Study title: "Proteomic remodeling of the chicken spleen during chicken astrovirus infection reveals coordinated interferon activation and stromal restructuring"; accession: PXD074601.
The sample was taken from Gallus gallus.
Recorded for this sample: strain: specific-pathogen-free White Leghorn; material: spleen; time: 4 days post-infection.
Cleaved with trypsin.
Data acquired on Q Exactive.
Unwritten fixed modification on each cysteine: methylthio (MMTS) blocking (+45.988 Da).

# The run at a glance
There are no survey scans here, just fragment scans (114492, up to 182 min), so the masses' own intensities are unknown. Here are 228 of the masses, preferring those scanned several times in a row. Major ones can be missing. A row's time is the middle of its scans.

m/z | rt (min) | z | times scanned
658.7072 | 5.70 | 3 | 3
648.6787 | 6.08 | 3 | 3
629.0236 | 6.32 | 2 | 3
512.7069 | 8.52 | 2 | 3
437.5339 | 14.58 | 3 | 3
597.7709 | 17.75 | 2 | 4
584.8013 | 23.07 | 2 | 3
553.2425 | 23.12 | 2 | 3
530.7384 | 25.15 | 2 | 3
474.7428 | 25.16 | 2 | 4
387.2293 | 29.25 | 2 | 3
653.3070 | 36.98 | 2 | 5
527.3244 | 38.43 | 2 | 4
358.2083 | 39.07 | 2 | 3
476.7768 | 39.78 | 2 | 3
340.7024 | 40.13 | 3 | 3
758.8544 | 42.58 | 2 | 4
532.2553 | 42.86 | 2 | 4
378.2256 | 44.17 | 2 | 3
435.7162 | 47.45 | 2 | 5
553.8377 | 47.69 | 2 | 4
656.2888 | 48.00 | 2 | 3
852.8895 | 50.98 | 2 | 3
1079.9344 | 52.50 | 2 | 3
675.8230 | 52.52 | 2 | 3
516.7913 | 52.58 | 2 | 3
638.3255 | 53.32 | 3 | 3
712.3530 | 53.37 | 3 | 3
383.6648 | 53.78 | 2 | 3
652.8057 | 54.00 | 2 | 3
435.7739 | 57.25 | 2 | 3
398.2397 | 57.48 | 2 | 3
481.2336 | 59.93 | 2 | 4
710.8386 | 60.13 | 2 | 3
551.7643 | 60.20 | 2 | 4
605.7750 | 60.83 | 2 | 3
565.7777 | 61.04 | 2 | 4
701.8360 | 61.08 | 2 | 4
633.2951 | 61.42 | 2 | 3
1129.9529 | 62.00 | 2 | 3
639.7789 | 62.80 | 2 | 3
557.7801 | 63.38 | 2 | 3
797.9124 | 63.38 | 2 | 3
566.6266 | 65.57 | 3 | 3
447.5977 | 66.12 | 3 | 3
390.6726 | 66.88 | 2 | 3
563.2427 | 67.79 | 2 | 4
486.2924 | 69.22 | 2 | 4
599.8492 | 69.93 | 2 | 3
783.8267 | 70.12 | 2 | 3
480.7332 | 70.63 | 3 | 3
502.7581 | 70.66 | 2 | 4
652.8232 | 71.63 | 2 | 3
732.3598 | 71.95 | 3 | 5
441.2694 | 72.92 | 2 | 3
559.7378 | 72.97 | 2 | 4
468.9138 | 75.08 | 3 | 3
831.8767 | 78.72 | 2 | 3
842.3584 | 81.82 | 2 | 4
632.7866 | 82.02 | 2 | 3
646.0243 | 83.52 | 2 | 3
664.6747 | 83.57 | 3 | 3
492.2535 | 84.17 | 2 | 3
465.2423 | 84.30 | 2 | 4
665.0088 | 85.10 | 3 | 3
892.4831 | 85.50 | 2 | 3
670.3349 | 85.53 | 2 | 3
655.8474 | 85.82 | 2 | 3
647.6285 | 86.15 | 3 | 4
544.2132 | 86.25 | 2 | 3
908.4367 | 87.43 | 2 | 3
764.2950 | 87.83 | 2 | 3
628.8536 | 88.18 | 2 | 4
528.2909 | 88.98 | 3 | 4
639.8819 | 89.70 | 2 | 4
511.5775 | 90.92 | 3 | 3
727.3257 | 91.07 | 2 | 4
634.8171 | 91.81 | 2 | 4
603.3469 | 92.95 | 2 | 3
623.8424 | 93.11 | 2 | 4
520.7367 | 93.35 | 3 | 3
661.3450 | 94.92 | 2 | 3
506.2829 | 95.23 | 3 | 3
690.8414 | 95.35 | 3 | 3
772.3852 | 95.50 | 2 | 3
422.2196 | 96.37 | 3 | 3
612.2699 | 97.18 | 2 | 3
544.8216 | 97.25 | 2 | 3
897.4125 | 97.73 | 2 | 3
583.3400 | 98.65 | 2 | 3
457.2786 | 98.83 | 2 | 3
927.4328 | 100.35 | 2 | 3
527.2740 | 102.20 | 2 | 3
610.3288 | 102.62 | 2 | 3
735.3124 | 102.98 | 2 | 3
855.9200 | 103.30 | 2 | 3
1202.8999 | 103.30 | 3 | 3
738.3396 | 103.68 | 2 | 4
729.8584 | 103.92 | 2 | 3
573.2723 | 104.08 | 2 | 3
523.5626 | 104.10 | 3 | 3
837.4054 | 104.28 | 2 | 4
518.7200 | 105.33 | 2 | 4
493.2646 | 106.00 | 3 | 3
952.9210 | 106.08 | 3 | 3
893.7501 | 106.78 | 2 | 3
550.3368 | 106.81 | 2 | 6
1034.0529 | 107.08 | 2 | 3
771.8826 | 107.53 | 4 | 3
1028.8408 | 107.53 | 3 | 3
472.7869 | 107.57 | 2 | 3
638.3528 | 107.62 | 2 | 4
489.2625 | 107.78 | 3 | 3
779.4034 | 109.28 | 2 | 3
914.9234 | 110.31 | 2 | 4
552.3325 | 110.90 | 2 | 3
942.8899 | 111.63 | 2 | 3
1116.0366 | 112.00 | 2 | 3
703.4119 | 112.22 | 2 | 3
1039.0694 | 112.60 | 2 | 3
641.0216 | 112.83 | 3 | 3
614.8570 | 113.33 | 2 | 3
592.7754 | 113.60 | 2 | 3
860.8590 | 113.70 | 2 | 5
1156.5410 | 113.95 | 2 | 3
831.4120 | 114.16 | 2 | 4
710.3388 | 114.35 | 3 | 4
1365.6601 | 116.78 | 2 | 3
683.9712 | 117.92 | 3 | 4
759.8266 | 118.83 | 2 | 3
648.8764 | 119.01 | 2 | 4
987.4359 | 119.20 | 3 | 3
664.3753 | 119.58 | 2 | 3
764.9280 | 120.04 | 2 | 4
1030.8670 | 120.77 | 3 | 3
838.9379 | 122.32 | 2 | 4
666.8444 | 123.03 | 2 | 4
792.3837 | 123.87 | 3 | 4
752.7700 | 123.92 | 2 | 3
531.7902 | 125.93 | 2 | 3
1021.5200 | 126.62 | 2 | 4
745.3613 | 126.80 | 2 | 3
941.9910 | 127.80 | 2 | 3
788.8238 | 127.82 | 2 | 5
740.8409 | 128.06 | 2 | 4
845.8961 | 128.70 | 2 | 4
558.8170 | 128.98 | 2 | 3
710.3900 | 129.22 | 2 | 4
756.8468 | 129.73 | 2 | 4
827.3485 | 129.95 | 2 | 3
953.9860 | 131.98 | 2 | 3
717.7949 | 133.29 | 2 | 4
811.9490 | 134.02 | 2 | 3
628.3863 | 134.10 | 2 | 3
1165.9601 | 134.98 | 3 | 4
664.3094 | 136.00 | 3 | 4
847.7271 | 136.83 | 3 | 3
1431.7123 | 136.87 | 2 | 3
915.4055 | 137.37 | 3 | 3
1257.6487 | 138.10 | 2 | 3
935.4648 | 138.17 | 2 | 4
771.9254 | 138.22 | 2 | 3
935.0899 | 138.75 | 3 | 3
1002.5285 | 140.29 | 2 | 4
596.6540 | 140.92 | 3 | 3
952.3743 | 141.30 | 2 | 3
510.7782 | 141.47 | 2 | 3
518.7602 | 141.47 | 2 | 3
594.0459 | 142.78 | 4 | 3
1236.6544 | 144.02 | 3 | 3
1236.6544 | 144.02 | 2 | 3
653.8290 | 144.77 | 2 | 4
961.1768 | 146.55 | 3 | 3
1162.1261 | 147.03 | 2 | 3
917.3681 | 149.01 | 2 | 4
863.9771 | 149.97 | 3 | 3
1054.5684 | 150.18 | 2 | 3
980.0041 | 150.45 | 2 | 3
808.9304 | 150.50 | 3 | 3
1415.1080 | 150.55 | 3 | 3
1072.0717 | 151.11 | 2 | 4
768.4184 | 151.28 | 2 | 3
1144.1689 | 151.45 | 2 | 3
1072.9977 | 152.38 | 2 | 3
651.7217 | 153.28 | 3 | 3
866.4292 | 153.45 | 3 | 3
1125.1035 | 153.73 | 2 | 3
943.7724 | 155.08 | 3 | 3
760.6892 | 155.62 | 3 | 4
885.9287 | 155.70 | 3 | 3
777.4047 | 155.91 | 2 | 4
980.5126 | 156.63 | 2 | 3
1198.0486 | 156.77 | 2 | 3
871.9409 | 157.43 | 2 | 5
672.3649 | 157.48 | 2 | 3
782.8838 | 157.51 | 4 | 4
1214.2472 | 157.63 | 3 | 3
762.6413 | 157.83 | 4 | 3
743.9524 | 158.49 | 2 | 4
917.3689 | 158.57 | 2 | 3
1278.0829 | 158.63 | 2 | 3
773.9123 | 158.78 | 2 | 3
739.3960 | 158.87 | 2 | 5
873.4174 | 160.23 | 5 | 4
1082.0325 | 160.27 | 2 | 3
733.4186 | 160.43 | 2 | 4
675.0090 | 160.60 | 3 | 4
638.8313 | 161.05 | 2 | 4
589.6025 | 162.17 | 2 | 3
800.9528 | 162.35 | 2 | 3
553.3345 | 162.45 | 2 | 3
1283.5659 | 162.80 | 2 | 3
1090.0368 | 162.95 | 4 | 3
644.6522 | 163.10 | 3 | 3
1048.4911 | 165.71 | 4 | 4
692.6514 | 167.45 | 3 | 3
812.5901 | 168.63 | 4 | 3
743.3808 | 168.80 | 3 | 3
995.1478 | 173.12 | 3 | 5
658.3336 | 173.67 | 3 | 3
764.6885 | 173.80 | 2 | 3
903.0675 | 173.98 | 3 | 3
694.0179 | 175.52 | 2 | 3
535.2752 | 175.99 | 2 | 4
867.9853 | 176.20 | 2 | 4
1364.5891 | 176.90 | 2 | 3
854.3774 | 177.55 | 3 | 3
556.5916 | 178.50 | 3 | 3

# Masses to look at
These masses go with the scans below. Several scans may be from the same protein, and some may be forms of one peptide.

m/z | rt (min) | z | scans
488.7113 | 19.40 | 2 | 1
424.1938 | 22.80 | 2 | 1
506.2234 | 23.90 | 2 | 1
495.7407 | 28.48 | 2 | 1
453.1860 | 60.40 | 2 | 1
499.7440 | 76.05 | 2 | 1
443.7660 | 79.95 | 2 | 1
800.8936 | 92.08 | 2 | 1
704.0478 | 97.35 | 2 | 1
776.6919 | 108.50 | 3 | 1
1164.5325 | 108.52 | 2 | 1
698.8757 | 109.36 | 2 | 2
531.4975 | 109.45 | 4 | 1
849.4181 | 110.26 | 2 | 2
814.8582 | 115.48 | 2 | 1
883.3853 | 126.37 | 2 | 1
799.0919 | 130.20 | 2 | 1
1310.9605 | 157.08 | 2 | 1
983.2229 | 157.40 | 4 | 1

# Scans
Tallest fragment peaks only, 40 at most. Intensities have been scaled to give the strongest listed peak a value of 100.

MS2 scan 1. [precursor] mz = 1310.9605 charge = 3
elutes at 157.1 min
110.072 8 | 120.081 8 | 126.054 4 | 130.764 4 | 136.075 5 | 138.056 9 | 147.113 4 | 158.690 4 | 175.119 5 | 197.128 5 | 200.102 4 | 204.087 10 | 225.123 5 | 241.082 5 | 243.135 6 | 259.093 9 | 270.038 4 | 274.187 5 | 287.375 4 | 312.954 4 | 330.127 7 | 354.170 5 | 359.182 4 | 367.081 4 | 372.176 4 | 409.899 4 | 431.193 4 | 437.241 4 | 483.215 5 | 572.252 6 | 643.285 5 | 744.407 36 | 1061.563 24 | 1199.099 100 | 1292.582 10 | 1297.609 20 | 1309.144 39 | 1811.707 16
Suggested sequence: EIEEAAQFATTDPEPPLEELGNHIYFNEPPFEVR picked at isotope +2
Assignment confidence: fairly confident, 90%
Protein: Pyruvate dehydrogenase E1 component subunit alpha (PDHA2, A0A1D5PEH3)
Fragment matches:
m/z 110.072: immonium H
m/z 120.081: immonium F
m/z 136.075: immonium Y
m/z 175.119: y1
m/z 200.102: int. AQ
m/z 225.123: b2-18
m/z 241.082: int. EE-18
m/z 243.135: b2
m/z 259.093: int. EE
m/z 274.187: y2
m/z 330.127: int. EEA
m/z 354.170: b3-18
m/z 372.176: b3
m/z 437.241: int. EPPL
m/z 483.215: b4-18
m/z 572.252: b5
m/z 643.285: b6
m/z 744.407: y6
m/z 1199.099: y20(2+)
m/z 1297.609: y10

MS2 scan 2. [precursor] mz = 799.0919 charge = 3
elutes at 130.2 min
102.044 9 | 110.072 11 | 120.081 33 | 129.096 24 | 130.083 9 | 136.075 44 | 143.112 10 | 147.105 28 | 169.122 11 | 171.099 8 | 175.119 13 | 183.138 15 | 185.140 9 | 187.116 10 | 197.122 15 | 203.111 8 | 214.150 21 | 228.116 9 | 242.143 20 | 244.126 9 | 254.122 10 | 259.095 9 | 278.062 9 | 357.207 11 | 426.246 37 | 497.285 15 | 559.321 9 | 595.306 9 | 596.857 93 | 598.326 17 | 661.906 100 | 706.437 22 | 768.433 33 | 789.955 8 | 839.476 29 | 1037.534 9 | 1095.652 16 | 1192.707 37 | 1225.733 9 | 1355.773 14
Suggested sequence: ENNSGPNAKPVVSFIAGLTAPPGR picked at isotope +2
Assignment confidence: fairly confident, 85%
Protein: Succinate--CoA ligase [ADP/GDP-forming] subunit alpha, mitochondrial (SUCLG1, A0A8V0Z587)
Fragment matches:
m/z 120.081: immonium F
m/z 175.119: y1
m/z 426.246: y4
m/z 497.285: y5
m/z 595.306: b12-18(2+)
m/z 598.326: y6
m/z 768.433: y8
m/z 839.476: y9

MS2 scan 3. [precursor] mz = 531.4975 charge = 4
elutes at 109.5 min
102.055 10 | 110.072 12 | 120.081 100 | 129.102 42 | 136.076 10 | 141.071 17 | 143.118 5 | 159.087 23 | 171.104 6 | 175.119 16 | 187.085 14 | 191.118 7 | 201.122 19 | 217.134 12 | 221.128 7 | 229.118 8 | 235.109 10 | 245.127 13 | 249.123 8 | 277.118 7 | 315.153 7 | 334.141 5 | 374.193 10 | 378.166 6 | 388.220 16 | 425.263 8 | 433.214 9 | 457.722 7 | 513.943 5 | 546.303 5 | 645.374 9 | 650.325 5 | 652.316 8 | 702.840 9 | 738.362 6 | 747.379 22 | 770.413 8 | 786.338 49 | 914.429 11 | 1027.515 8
Suggested sequence: ADFANEATFEIKPCDLHR
Assignment confidence: confident, 99%
Protein: Pyruvate dehydrogenase E1 component subunit alpha (PDHA2, A0A1D5PEH3)
Fragment matches:
m/z 102.055: immonium E
m/z 110.072: immonium H
m/z 120.081: immonium F
m/z 175.119: y1
m/z 201.122: int. DL-28
m/z 221.128: int. TF-28
m/z 229.118: int. DL
m/z 249.123: int. TF
m/z 277.118: int. FE
m/z 334.141: b3
m/z 378.166: int. TFE
m/z 425.263: y3
m/z 457.722: y7(2+)
m/z 652.316: y10(2+)
m/z 702.840: y11(2+)
m/z 738.362: y12(2+)
m/z 786.338: y6
m/z 914.429: y7
m/z 1027.515: y8

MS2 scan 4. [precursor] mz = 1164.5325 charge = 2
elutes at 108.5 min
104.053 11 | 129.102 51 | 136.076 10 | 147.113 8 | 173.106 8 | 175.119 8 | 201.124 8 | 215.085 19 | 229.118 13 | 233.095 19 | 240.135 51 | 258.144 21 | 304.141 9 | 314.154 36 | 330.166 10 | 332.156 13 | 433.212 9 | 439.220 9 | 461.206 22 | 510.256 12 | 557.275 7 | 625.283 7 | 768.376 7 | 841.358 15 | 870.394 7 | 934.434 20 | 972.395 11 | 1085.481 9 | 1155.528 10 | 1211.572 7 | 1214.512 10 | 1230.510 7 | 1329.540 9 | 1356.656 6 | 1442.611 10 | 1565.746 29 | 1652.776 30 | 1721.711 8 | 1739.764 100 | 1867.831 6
Suggested sequence: MTVEKPAELDELMSEDAYEK
Assignment confidence: confident, 99%
Protein: Glycine cleavage system H protein, mitochondrial (GCSH, P11183)
Fragment matches:
m/z 104.053: immonium M
m/z 129.102: y1-18
m/z 136.076: immonium Y
m/z 147.113: y1
m/z 201.124: int. TV
m/z 215.085: b2-18
m/z 229.118: int. VE
m/z 233.095: b2
m/z 258.144: y2-18
m/z 314.154: b3-18
m/z 330.166: int. TVE
m/z 433.212: a4
m/z 439.220: y3
m/z 461.206: b4
m/z 510.256: y4
m/z 625.283: y5
m/z 841.358: y7
m/z 870.394: y15(2+)
m/z 934.434: y16(2+)
m/z 972.395: y8
m/z 1085.481: y9
m/z 1155.528: prec-18(2+)
m/z 1214.512: y10
m/z 1329.540: y11
m/z 1356.656: b12
m/z 1739.764: y15

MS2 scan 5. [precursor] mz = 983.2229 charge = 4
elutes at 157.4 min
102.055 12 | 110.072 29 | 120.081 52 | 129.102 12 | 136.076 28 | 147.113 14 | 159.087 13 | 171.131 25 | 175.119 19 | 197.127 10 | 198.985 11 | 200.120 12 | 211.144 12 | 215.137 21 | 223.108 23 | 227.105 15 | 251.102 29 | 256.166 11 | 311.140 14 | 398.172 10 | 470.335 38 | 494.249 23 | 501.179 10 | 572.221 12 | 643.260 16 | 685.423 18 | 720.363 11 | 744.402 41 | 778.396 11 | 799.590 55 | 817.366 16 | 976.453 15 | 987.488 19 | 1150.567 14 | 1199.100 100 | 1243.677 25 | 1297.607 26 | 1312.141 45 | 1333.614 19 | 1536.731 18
Suggested sequence: EIEEAAQFATTDPEPPLEELGNHIYFNEPPFEVR picked at isotope +1
Assignment confidence: tentative, 60%
Protein: Pyruvate dehydrogenase E1 component subunit alpha (PDHA2, A0A1D5PEH3), if the peptide is right
Fragment matches:
m/z 102.055: a1
m/z 110.072: immonium H
m/z 120.081: immonium F
m/z 136.076: immonium Y
m/z 175.119: y1
m/z 211.144: int. PL
m/z 215.137: a2
m/z 311.140: int. YF
m/z 494.249: y8(2+)
m/z 744.402: y6
m/z 987.488: y8
m/z 1150.567: y19(2+)
m/z 1199.100: y20(2+)
m/z 1297.607: y10
m/z 1312.141: y22(2+)

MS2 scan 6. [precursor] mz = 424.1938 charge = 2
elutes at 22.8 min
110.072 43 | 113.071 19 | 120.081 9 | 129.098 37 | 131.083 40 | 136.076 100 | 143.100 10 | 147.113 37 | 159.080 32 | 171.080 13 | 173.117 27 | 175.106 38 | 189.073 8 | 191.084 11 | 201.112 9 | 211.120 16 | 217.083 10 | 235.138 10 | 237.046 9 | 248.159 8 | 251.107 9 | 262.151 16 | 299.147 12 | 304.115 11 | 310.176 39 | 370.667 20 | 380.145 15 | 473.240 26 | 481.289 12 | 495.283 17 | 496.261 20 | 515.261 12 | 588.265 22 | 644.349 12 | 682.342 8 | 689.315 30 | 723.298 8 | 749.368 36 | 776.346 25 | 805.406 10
Suggested sequence: ASTDYYK
Assignment confidence: confident, 99%
Protein: Pyruvate dehydrogenase E1 component subunit alpha (PDHA2, A0A1D5PEH3)
Fragment matches:
m/z 131.083: a2
m/z 136.076: immonium Y
m/z 147.113: y1
m/z 304.115: int. STD
m/z 310.176: y2
m/z 380.145: int. TDY
m/z 473.240: y3
m/z 588.265: y4
m/z 689.315: y5
m/z 776.346: y6

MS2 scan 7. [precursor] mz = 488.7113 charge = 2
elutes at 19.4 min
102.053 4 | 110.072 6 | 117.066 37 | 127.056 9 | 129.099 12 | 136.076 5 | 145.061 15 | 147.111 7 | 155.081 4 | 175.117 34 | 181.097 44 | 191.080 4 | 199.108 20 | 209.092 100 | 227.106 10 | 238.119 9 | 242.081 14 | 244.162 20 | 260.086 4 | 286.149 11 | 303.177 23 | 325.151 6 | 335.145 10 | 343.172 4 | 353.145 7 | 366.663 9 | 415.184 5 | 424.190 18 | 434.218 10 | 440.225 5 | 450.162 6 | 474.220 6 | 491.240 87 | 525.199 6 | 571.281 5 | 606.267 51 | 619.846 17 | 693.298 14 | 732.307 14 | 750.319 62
Suggested sequence: GSGDEPMQR
Assignment confidence: fairly confident, 95%
Protein: VIT domain-containing protein (VWA5A1, A0A8V0ZNP4)
Fragment matches:
m/z 117.066: a2
m/z 145.061: b2
m/z 175.117: y1
m/z 286.149: y2-17
m/z 303.177: y2
m/z 434.218: y3
m/z 525.199: b6-18

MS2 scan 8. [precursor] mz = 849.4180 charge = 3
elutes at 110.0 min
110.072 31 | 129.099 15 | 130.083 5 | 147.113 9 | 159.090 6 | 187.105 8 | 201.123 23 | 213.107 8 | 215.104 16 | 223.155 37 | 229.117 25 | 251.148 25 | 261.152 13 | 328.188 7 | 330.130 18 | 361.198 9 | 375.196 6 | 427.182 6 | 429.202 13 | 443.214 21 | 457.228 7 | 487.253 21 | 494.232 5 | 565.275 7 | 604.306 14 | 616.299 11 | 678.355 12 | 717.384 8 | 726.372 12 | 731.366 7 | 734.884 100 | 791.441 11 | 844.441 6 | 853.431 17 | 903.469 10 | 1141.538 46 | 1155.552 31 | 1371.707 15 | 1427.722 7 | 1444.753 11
Suggested sequence: unknown

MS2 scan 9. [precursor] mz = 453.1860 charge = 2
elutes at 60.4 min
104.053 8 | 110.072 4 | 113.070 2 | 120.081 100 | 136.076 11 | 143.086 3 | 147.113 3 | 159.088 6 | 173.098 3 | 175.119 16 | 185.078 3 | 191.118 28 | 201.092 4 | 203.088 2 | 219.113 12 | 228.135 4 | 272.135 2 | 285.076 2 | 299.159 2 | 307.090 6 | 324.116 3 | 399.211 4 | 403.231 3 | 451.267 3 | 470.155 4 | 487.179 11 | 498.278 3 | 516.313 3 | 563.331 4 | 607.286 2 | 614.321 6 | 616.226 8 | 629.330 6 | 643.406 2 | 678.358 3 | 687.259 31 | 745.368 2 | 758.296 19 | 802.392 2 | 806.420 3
Suggested sequence: FAAEYCR
Assignment confidence: confident, 99%
Protein: Pyruvate dehydrogenase E1 component subunit alpha (PDHA2, A0A1D5PEH3)
Fragment matches:
m/z 120.081: immonium F
m/z 136.076: immonium Y
m/z 175.119: y1
m/z 191.118: a2
m/z 219.113: b2
m/z 307.090: y2-17
m/z 324.116: y2
m/z 470.155: y3-17
m/z 487.179: y3
m/z 616.226: y4
m/z 687.259: y5
m/z 758.296: y6

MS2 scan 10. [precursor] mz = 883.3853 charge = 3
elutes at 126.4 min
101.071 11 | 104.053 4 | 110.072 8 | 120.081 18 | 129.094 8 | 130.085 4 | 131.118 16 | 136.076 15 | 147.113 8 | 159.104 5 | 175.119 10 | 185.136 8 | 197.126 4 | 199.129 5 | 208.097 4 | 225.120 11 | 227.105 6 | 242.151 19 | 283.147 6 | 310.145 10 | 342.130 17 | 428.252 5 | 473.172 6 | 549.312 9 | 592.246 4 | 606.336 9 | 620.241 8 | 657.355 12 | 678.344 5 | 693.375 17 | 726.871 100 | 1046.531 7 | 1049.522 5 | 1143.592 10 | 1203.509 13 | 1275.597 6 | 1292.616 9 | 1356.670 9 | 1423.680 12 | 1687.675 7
Suggested sequence: IQPEDMFVCDMNEQDISGPPAHK picked at isotope +1
Assignment confidence: fairly confident, 90%
Protein: Methylthioribulose-1-phosphate dehydratase (APIP, Q5ZLP2)
Fragment matches:
m/z 101.071: immonium Q
m/z 104.053: immonium M
m/z 110.072: immonium H
m/z 120.081: immonium F
m/z 130.085: y1-17
m/z 147.113: y1
m/z 225.120: b2-17
m/z 242.151: b2
m/z 342.130: int. PED
m/z 473.172: int. PEDM
m/z 549.312: y5
m/z 606.336: y6
m/z 620.241: int. PEDMF
m/z 693.375: y7
m/z 1049.522: y10
m/z 1203.509: y21(2+)
m/z 1275.597: y12-17
m/z 1292.616: y12
m/z 1423.680: y13
m/z 1687.675: y15

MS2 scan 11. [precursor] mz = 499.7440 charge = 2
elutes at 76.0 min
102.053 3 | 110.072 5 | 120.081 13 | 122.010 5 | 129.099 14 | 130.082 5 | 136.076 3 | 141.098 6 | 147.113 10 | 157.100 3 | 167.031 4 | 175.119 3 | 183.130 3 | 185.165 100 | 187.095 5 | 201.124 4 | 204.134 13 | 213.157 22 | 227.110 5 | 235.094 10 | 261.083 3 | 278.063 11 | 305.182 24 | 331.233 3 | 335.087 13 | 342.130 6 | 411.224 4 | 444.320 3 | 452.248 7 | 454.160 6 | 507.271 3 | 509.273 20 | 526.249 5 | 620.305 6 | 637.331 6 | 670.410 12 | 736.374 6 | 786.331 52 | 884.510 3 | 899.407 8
Suggested sequence: VICQGFTGK
Assignment confidence: confident, 99%
Protein: Succinate--CoA ligase [ADP/GDP-forming] subunit alpha, mitochondrial (SUCLG1, A0A8V0Z587)
Fragment matches:
m/z 120.081: immonium F
m/z 147.113: y1
m/z 185.165: a2
m/z 204.134: y2
m/z 213.157: b2
m/z 278.063: int. CQ
m/z 305.182: y3
m/z 452.248: y4
m/z 509.273: y5
m/z 620.305: y6-17
m/z 637.331: y6
m/z 786.331: y7
m/z 899.407: y8
Apparently also in the isolation window: IVDPEIALK/2 at m/z 499.30, with y3 331.233, y4 444.320, y6 670.410, y8 884.510

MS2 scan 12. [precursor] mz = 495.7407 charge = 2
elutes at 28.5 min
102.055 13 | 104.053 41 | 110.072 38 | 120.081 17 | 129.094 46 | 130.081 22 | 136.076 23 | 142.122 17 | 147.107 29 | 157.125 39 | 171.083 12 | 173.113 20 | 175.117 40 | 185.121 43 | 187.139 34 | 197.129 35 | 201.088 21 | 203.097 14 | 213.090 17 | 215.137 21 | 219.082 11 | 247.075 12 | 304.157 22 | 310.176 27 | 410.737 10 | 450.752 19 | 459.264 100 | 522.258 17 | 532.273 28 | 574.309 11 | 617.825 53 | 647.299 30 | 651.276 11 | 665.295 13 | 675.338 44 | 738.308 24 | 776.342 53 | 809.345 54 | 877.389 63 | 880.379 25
Suggested sequence: ITEDVEER
Assignment confidence: confident, 99%
Protein: Microfibrillar associated protein 1 (MFAP1, R4GGG5)
Fragment matches:
m/z 102.055: immonium E
m/z 175.117: y1
m/z 197.129: b2-18
m/z 215.137: b2
m/z 304.157: y2
m/z 532.273: y4
m/z 647.299: y5
m/z 776.342: y6
m/z 877.389: y7

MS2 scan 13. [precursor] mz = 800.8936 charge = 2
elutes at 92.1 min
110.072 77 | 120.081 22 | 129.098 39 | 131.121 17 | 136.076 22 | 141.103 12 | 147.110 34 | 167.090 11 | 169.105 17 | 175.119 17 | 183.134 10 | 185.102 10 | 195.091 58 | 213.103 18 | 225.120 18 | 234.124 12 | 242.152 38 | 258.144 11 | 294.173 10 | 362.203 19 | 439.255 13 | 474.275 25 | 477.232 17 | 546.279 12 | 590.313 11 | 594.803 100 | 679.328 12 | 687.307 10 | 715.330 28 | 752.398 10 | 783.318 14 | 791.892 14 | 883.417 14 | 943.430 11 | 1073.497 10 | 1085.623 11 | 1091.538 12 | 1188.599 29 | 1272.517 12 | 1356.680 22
Suggested sequence: HGTCAATLPILDSQK
Assignment confidence: fairly confident, 90%
Protein: Ribonuclease T2 (RNASET2, A0A8V0XT65)
Fragment matches:
m/z 110.072: immonium H
m/z 147.110: y1
m/z 167.090: a2
m/z 195.091: b2
m/z 258.144: y2-17
m/z 362.203: y3
m/z 439.255: int. PILD
m/z 477.232: y4
m/z 590.313: y5
m/z 783.318: b8-18
m/z 791.892: prec-18(2+)
m/z 1085.623: y10
Apparently also in the isolation window: IQPAPPEEYVPMVK/2 at m/z 799.42, with b2 242.152, y4 474.275, y9 1091.538, y10 1188.599, y12 1356.680

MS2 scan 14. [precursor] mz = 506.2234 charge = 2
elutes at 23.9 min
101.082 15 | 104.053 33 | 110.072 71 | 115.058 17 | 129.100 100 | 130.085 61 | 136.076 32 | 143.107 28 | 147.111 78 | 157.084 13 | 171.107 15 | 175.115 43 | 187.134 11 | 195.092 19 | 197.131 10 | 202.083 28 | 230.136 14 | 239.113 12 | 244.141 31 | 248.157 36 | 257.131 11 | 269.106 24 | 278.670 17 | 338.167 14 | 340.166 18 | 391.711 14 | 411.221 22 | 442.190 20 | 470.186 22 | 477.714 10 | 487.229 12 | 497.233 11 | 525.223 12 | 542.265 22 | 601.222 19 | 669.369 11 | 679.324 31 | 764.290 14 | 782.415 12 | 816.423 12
Suggested sequence: GGSMHMYTK
Assignment confidence: confident, 99%
Protein: Pyruvate dehydrogenase E1 component subunit alpha (PDHA2, A0A1D5PEH3)
Fragment matches:
m/z 104.053: immonium M
m/z 110.072: immonium H
m/z 130.085: y1-17
m/z 136.076: immonium Y
m/z 147.111: y1
m/z 202.083: b3
m/z 248.157: y2
m/z 269.106: int. MH
m/z 340.166: y5(2+)
m/z 411.221: y3
m/z 442.190: a5
m/z 470.186: b5
m/z 477.714: y8(2+)
m/z 542.265: y4
m/z 601.222: b6
m/z 679.324: y5
m/z 764.290: b7

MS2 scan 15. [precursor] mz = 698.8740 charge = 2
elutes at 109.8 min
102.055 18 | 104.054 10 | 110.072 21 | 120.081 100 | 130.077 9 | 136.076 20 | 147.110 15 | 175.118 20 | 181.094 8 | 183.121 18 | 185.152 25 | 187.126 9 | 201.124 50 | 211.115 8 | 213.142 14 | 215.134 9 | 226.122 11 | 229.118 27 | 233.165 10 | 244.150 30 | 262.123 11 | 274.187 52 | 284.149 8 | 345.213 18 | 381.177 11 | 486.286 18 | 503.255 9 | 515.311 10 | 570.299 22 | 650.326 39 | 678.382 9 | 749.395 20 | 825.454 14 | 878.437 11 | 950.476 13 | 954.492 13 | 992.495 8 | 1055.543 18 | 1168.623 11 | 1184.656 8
Suggested sequence: EVLTEFYGITPK
Assignment confidence: confident, 99%
Protein: Ribonuclease T2 (RNASET2, A0A8V0XT65)
Fragment matches:
m/z 102.055: a1
m/z 120.081: immonium F
m/z 136.076: immonium Y
m/z 147.110: y1
m/z 201.124: a2
m/z 229.118: b2
m/z 345.213: y3
m/z 678.382: y6
m/z 825.454: y7
m/z 954.492: y8
m/z 1055.543: y9
m/z 1168.623: y10

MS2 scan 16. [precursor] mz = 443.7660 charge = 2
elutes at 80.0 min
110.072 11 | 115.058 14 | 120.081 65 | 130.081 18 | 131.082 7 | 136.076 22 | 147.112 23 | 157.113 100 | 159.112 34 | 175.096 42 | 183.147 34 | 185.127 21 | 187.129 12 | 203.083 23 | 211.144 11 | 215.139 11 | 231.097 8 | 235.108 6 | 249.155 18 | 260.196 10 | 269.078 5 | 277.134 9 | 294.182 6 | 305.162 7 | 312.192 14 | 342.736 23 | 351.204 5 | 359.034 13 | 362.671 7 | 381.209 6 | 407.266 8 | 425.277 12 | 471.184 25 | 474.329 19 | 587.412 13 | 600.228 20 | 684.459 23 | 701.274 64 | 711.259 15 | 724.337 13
Suggested sequence: SDPITLLK
Assignment confidence: fairly confident, 90%
Protein: Pyruvate dehydrogenase E1 component subunit alpha (PDHA2, A0A1D5PEH3)
Fragment matches:
m/z 147.112: y1
m/z 260.196: y2
m/z 342.736: y6(2+)
m/z 474.329: y4
m/z 587.412: y5
m/z 684.459: y6

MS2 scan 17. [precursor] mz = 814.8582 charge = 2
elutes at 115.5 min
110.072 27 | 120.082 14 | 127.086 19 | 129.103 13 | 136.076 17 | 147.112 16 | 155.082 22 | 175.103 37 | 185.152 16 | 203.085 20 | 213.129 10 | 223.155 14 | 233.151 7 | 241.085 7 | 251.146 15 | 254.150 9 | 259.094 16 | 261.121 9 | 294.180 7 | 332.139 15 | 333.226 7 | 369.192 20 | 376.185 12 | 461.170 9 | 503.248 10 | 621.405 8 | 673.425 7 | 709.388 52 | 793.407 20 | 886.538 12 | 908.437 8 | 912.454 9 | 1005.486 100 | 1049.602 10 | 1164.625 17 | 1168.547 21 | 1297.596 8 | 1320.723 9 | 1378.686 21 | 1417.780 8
Suggested sequence: AMEEYPDSCAVLVR
Assignment confidence: fairly confident, 90%
Protein: Methylthioribulose-1-phosphate dehydratase (APIP, Q5ZLP2)
Fragment matches:
m/z 136.076: immonium Y
m/z 203.085: b2
m/z 461.170: b4
m/z 503.248: y9(2+)
m/z 793.407: y7
m/z 908.437: y8
m/z 1005.486: y9
m/z 1168.547: y10
m/z 1297.596: y11
Apparently also in the isolation window: LVPGVDYNVNIISVK/2 at m/z 815.47, with y1 147.112, y6 673.425, y8 886.538, y9 1049.602, y10 1164.625, y12 1320.723, y13 1417.780

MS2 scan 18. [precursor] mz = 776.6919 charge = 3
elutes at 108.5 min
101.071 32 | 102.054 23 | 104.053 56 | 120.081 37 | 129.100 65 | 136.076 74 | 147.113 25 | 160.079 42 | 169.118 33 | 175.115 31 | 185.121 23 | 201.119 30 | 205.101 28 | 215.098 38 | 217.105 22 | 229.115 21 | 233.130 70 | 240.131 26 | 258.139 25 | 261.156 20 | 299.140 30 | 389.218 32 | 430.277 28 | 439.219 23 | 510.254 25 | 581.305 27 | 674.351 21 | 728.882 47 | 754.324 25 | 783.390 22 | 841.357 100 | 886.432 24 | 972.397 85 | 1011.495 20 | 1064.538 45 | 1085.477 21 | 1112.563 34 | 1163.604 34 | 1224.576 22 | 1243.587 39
Same neutral mass as scan 4, at another charge and at about the same time. The peaks in common include scan 4's y1, y3, y4, y7, y8 and y9.
Suggested sequence: MTVEKPAELDELMSEDAYEK
Assignment confidence: fairly confident, 90%
Protein: Glycine cleavage system H protein, mitochondrial (GCSH, P11183)
Fragment matches:
m/z 102.054: immonium E
m/z 104.053: immonium M
m/z 136.076: immonium Y
m/z 147.113: y1
m/z 205.101: a2
m/z 439.219: y3
m/z 510.254: y4
m/z 754.324: y6
m/z 841.357: y7
m/z 886.432: b8
m/z 972.397: y8
m/z 1085.477: y9
m/z 1243.587: b11

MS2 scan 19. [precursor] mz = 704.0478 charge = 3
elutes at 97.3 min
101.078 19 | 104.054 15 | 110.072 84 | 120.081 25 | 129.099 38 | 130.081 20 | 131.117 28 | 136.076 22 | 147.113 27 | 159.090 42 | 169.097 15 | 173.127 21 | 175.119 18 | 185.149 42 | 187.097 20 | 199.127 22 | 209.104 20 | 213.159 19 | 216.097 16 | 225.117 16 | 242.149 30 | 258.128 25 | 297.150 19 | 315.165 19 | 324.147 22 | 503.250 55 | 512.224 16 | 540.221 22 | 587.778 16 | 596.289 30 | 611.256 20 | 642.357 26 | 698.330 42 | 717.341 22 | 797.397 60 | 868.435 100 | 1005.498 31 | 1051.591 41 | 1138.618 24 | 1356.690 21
Suggested sequence: LQSAGVVVSMSPAQLGSTIHK
Assignment confidence: fairly confident, 90%
Protein: Succinate--CoA ligase [ADP/GDP-forming] subunit alpha, mitochondrial (SUCLG1, A0A8V0Z587)
Fragment matches:
m/z 104.054: immonium M
m/z 110.072: immonium H
m/z 147.113: y1
m/z 216.097: int. SAG
m/z 242.149: b2
m/z 315.165: int. SAGV
m/z 642.357: y6
m/z 1051.591: y10
m/z 1138.618: y11
m/z 1356.690: y13

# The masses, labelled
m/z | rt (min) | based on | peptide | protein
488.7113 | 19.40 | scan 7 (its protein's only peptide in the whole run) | GSGDEPMQR | VWA5A1 (rests on one peptide)
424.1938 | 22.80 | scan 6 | ASTDYYK | PDHA2
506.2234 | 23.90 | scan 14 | GGSMHMYTK | PDHA2
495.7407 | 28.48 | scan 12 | ITEDVEER | MFAP1
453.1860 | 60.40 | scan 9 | FAAEYCR | PDHA2
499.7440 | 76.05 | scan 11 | VICQGFTGK | SUCLG1
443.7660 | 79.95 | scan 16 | SDPITLLK | PDHA2
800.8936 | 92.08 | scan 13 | HGTCAATLPILDSQK | RNASET2
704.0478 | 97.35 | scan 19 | LQSAGVVVSMSPAQLGSTIHK | SUCLG1
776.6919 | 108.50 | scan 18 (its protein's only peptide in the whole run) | MTVEKPAELDELMSEDAYEK | GCSH (rests on one peptide)
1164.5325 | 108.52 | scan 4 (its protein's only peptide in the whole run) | MTVEKPAELDELMSEDAYEK | GCSH (rests on one peptide)
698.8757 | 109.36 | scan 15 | EVLTEFYGITPK | RNASET2
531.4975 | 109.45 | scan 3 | ADFANEATFEIKPCDLHR | PDHA2
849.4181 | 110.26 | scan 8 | no label | -
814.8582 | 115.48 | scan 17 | AMEEYPDSCAVLVR | APIP
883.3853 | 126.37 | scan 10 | IQPEDMFVCDMNEQDISGPPAHK picked at isotope +1 | APIP
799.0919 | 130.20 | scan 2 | ENNSGPNAKPVVSFIAGLTAPPGR picked at isotope +2 | SUCLG1
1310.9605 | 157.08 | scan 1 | EIEEAAQFATTDPEPPLEELGNHIYFNEPPFEVR picked at isotope +2 | PDHA2
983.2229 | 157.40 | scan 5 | EIEEAAQFATTDPEPPLEELGNHIYFNEPPFEVR picked at isotope +1 (uncertain) | PDHA2, if the peptide is right

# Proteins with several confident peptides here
- Scans 1, 3, 6, 9, 14 and 16: 6 peptides of Pyruvate dehydrogenase E1 component subunit alpha (PDHA2, A0A1D5PEH3). These scans cover residues 40-57, 162-170, 250-256, 280-286, 326-333 and 357-390 of its 404 residues. Scan 5 may belong here too.
- Scans 2, 11 and 19: 3 peptides of Succinate--CoA ligase [ADP/GDP-forming] subunit alpha, mitochondrial (SUCLG1, A0A8V0Z587). These scans cover residues 163-171, 377-400 and 423-443 of its 451 residues.
- Scans 10 and 17: 2 peptides of Methylthioribulose-1-phosphate dehydratase (APIP, Q5ZLP2). These scans cover residues 68-90 and 180-193 of its 242 residues.
- Scans 13 and 15: 2 peptides of Ribonuclease T2 (RNASET2, A0A8V0XT65). These scans cover residues 121-135 and 173-184 of its 266 residues.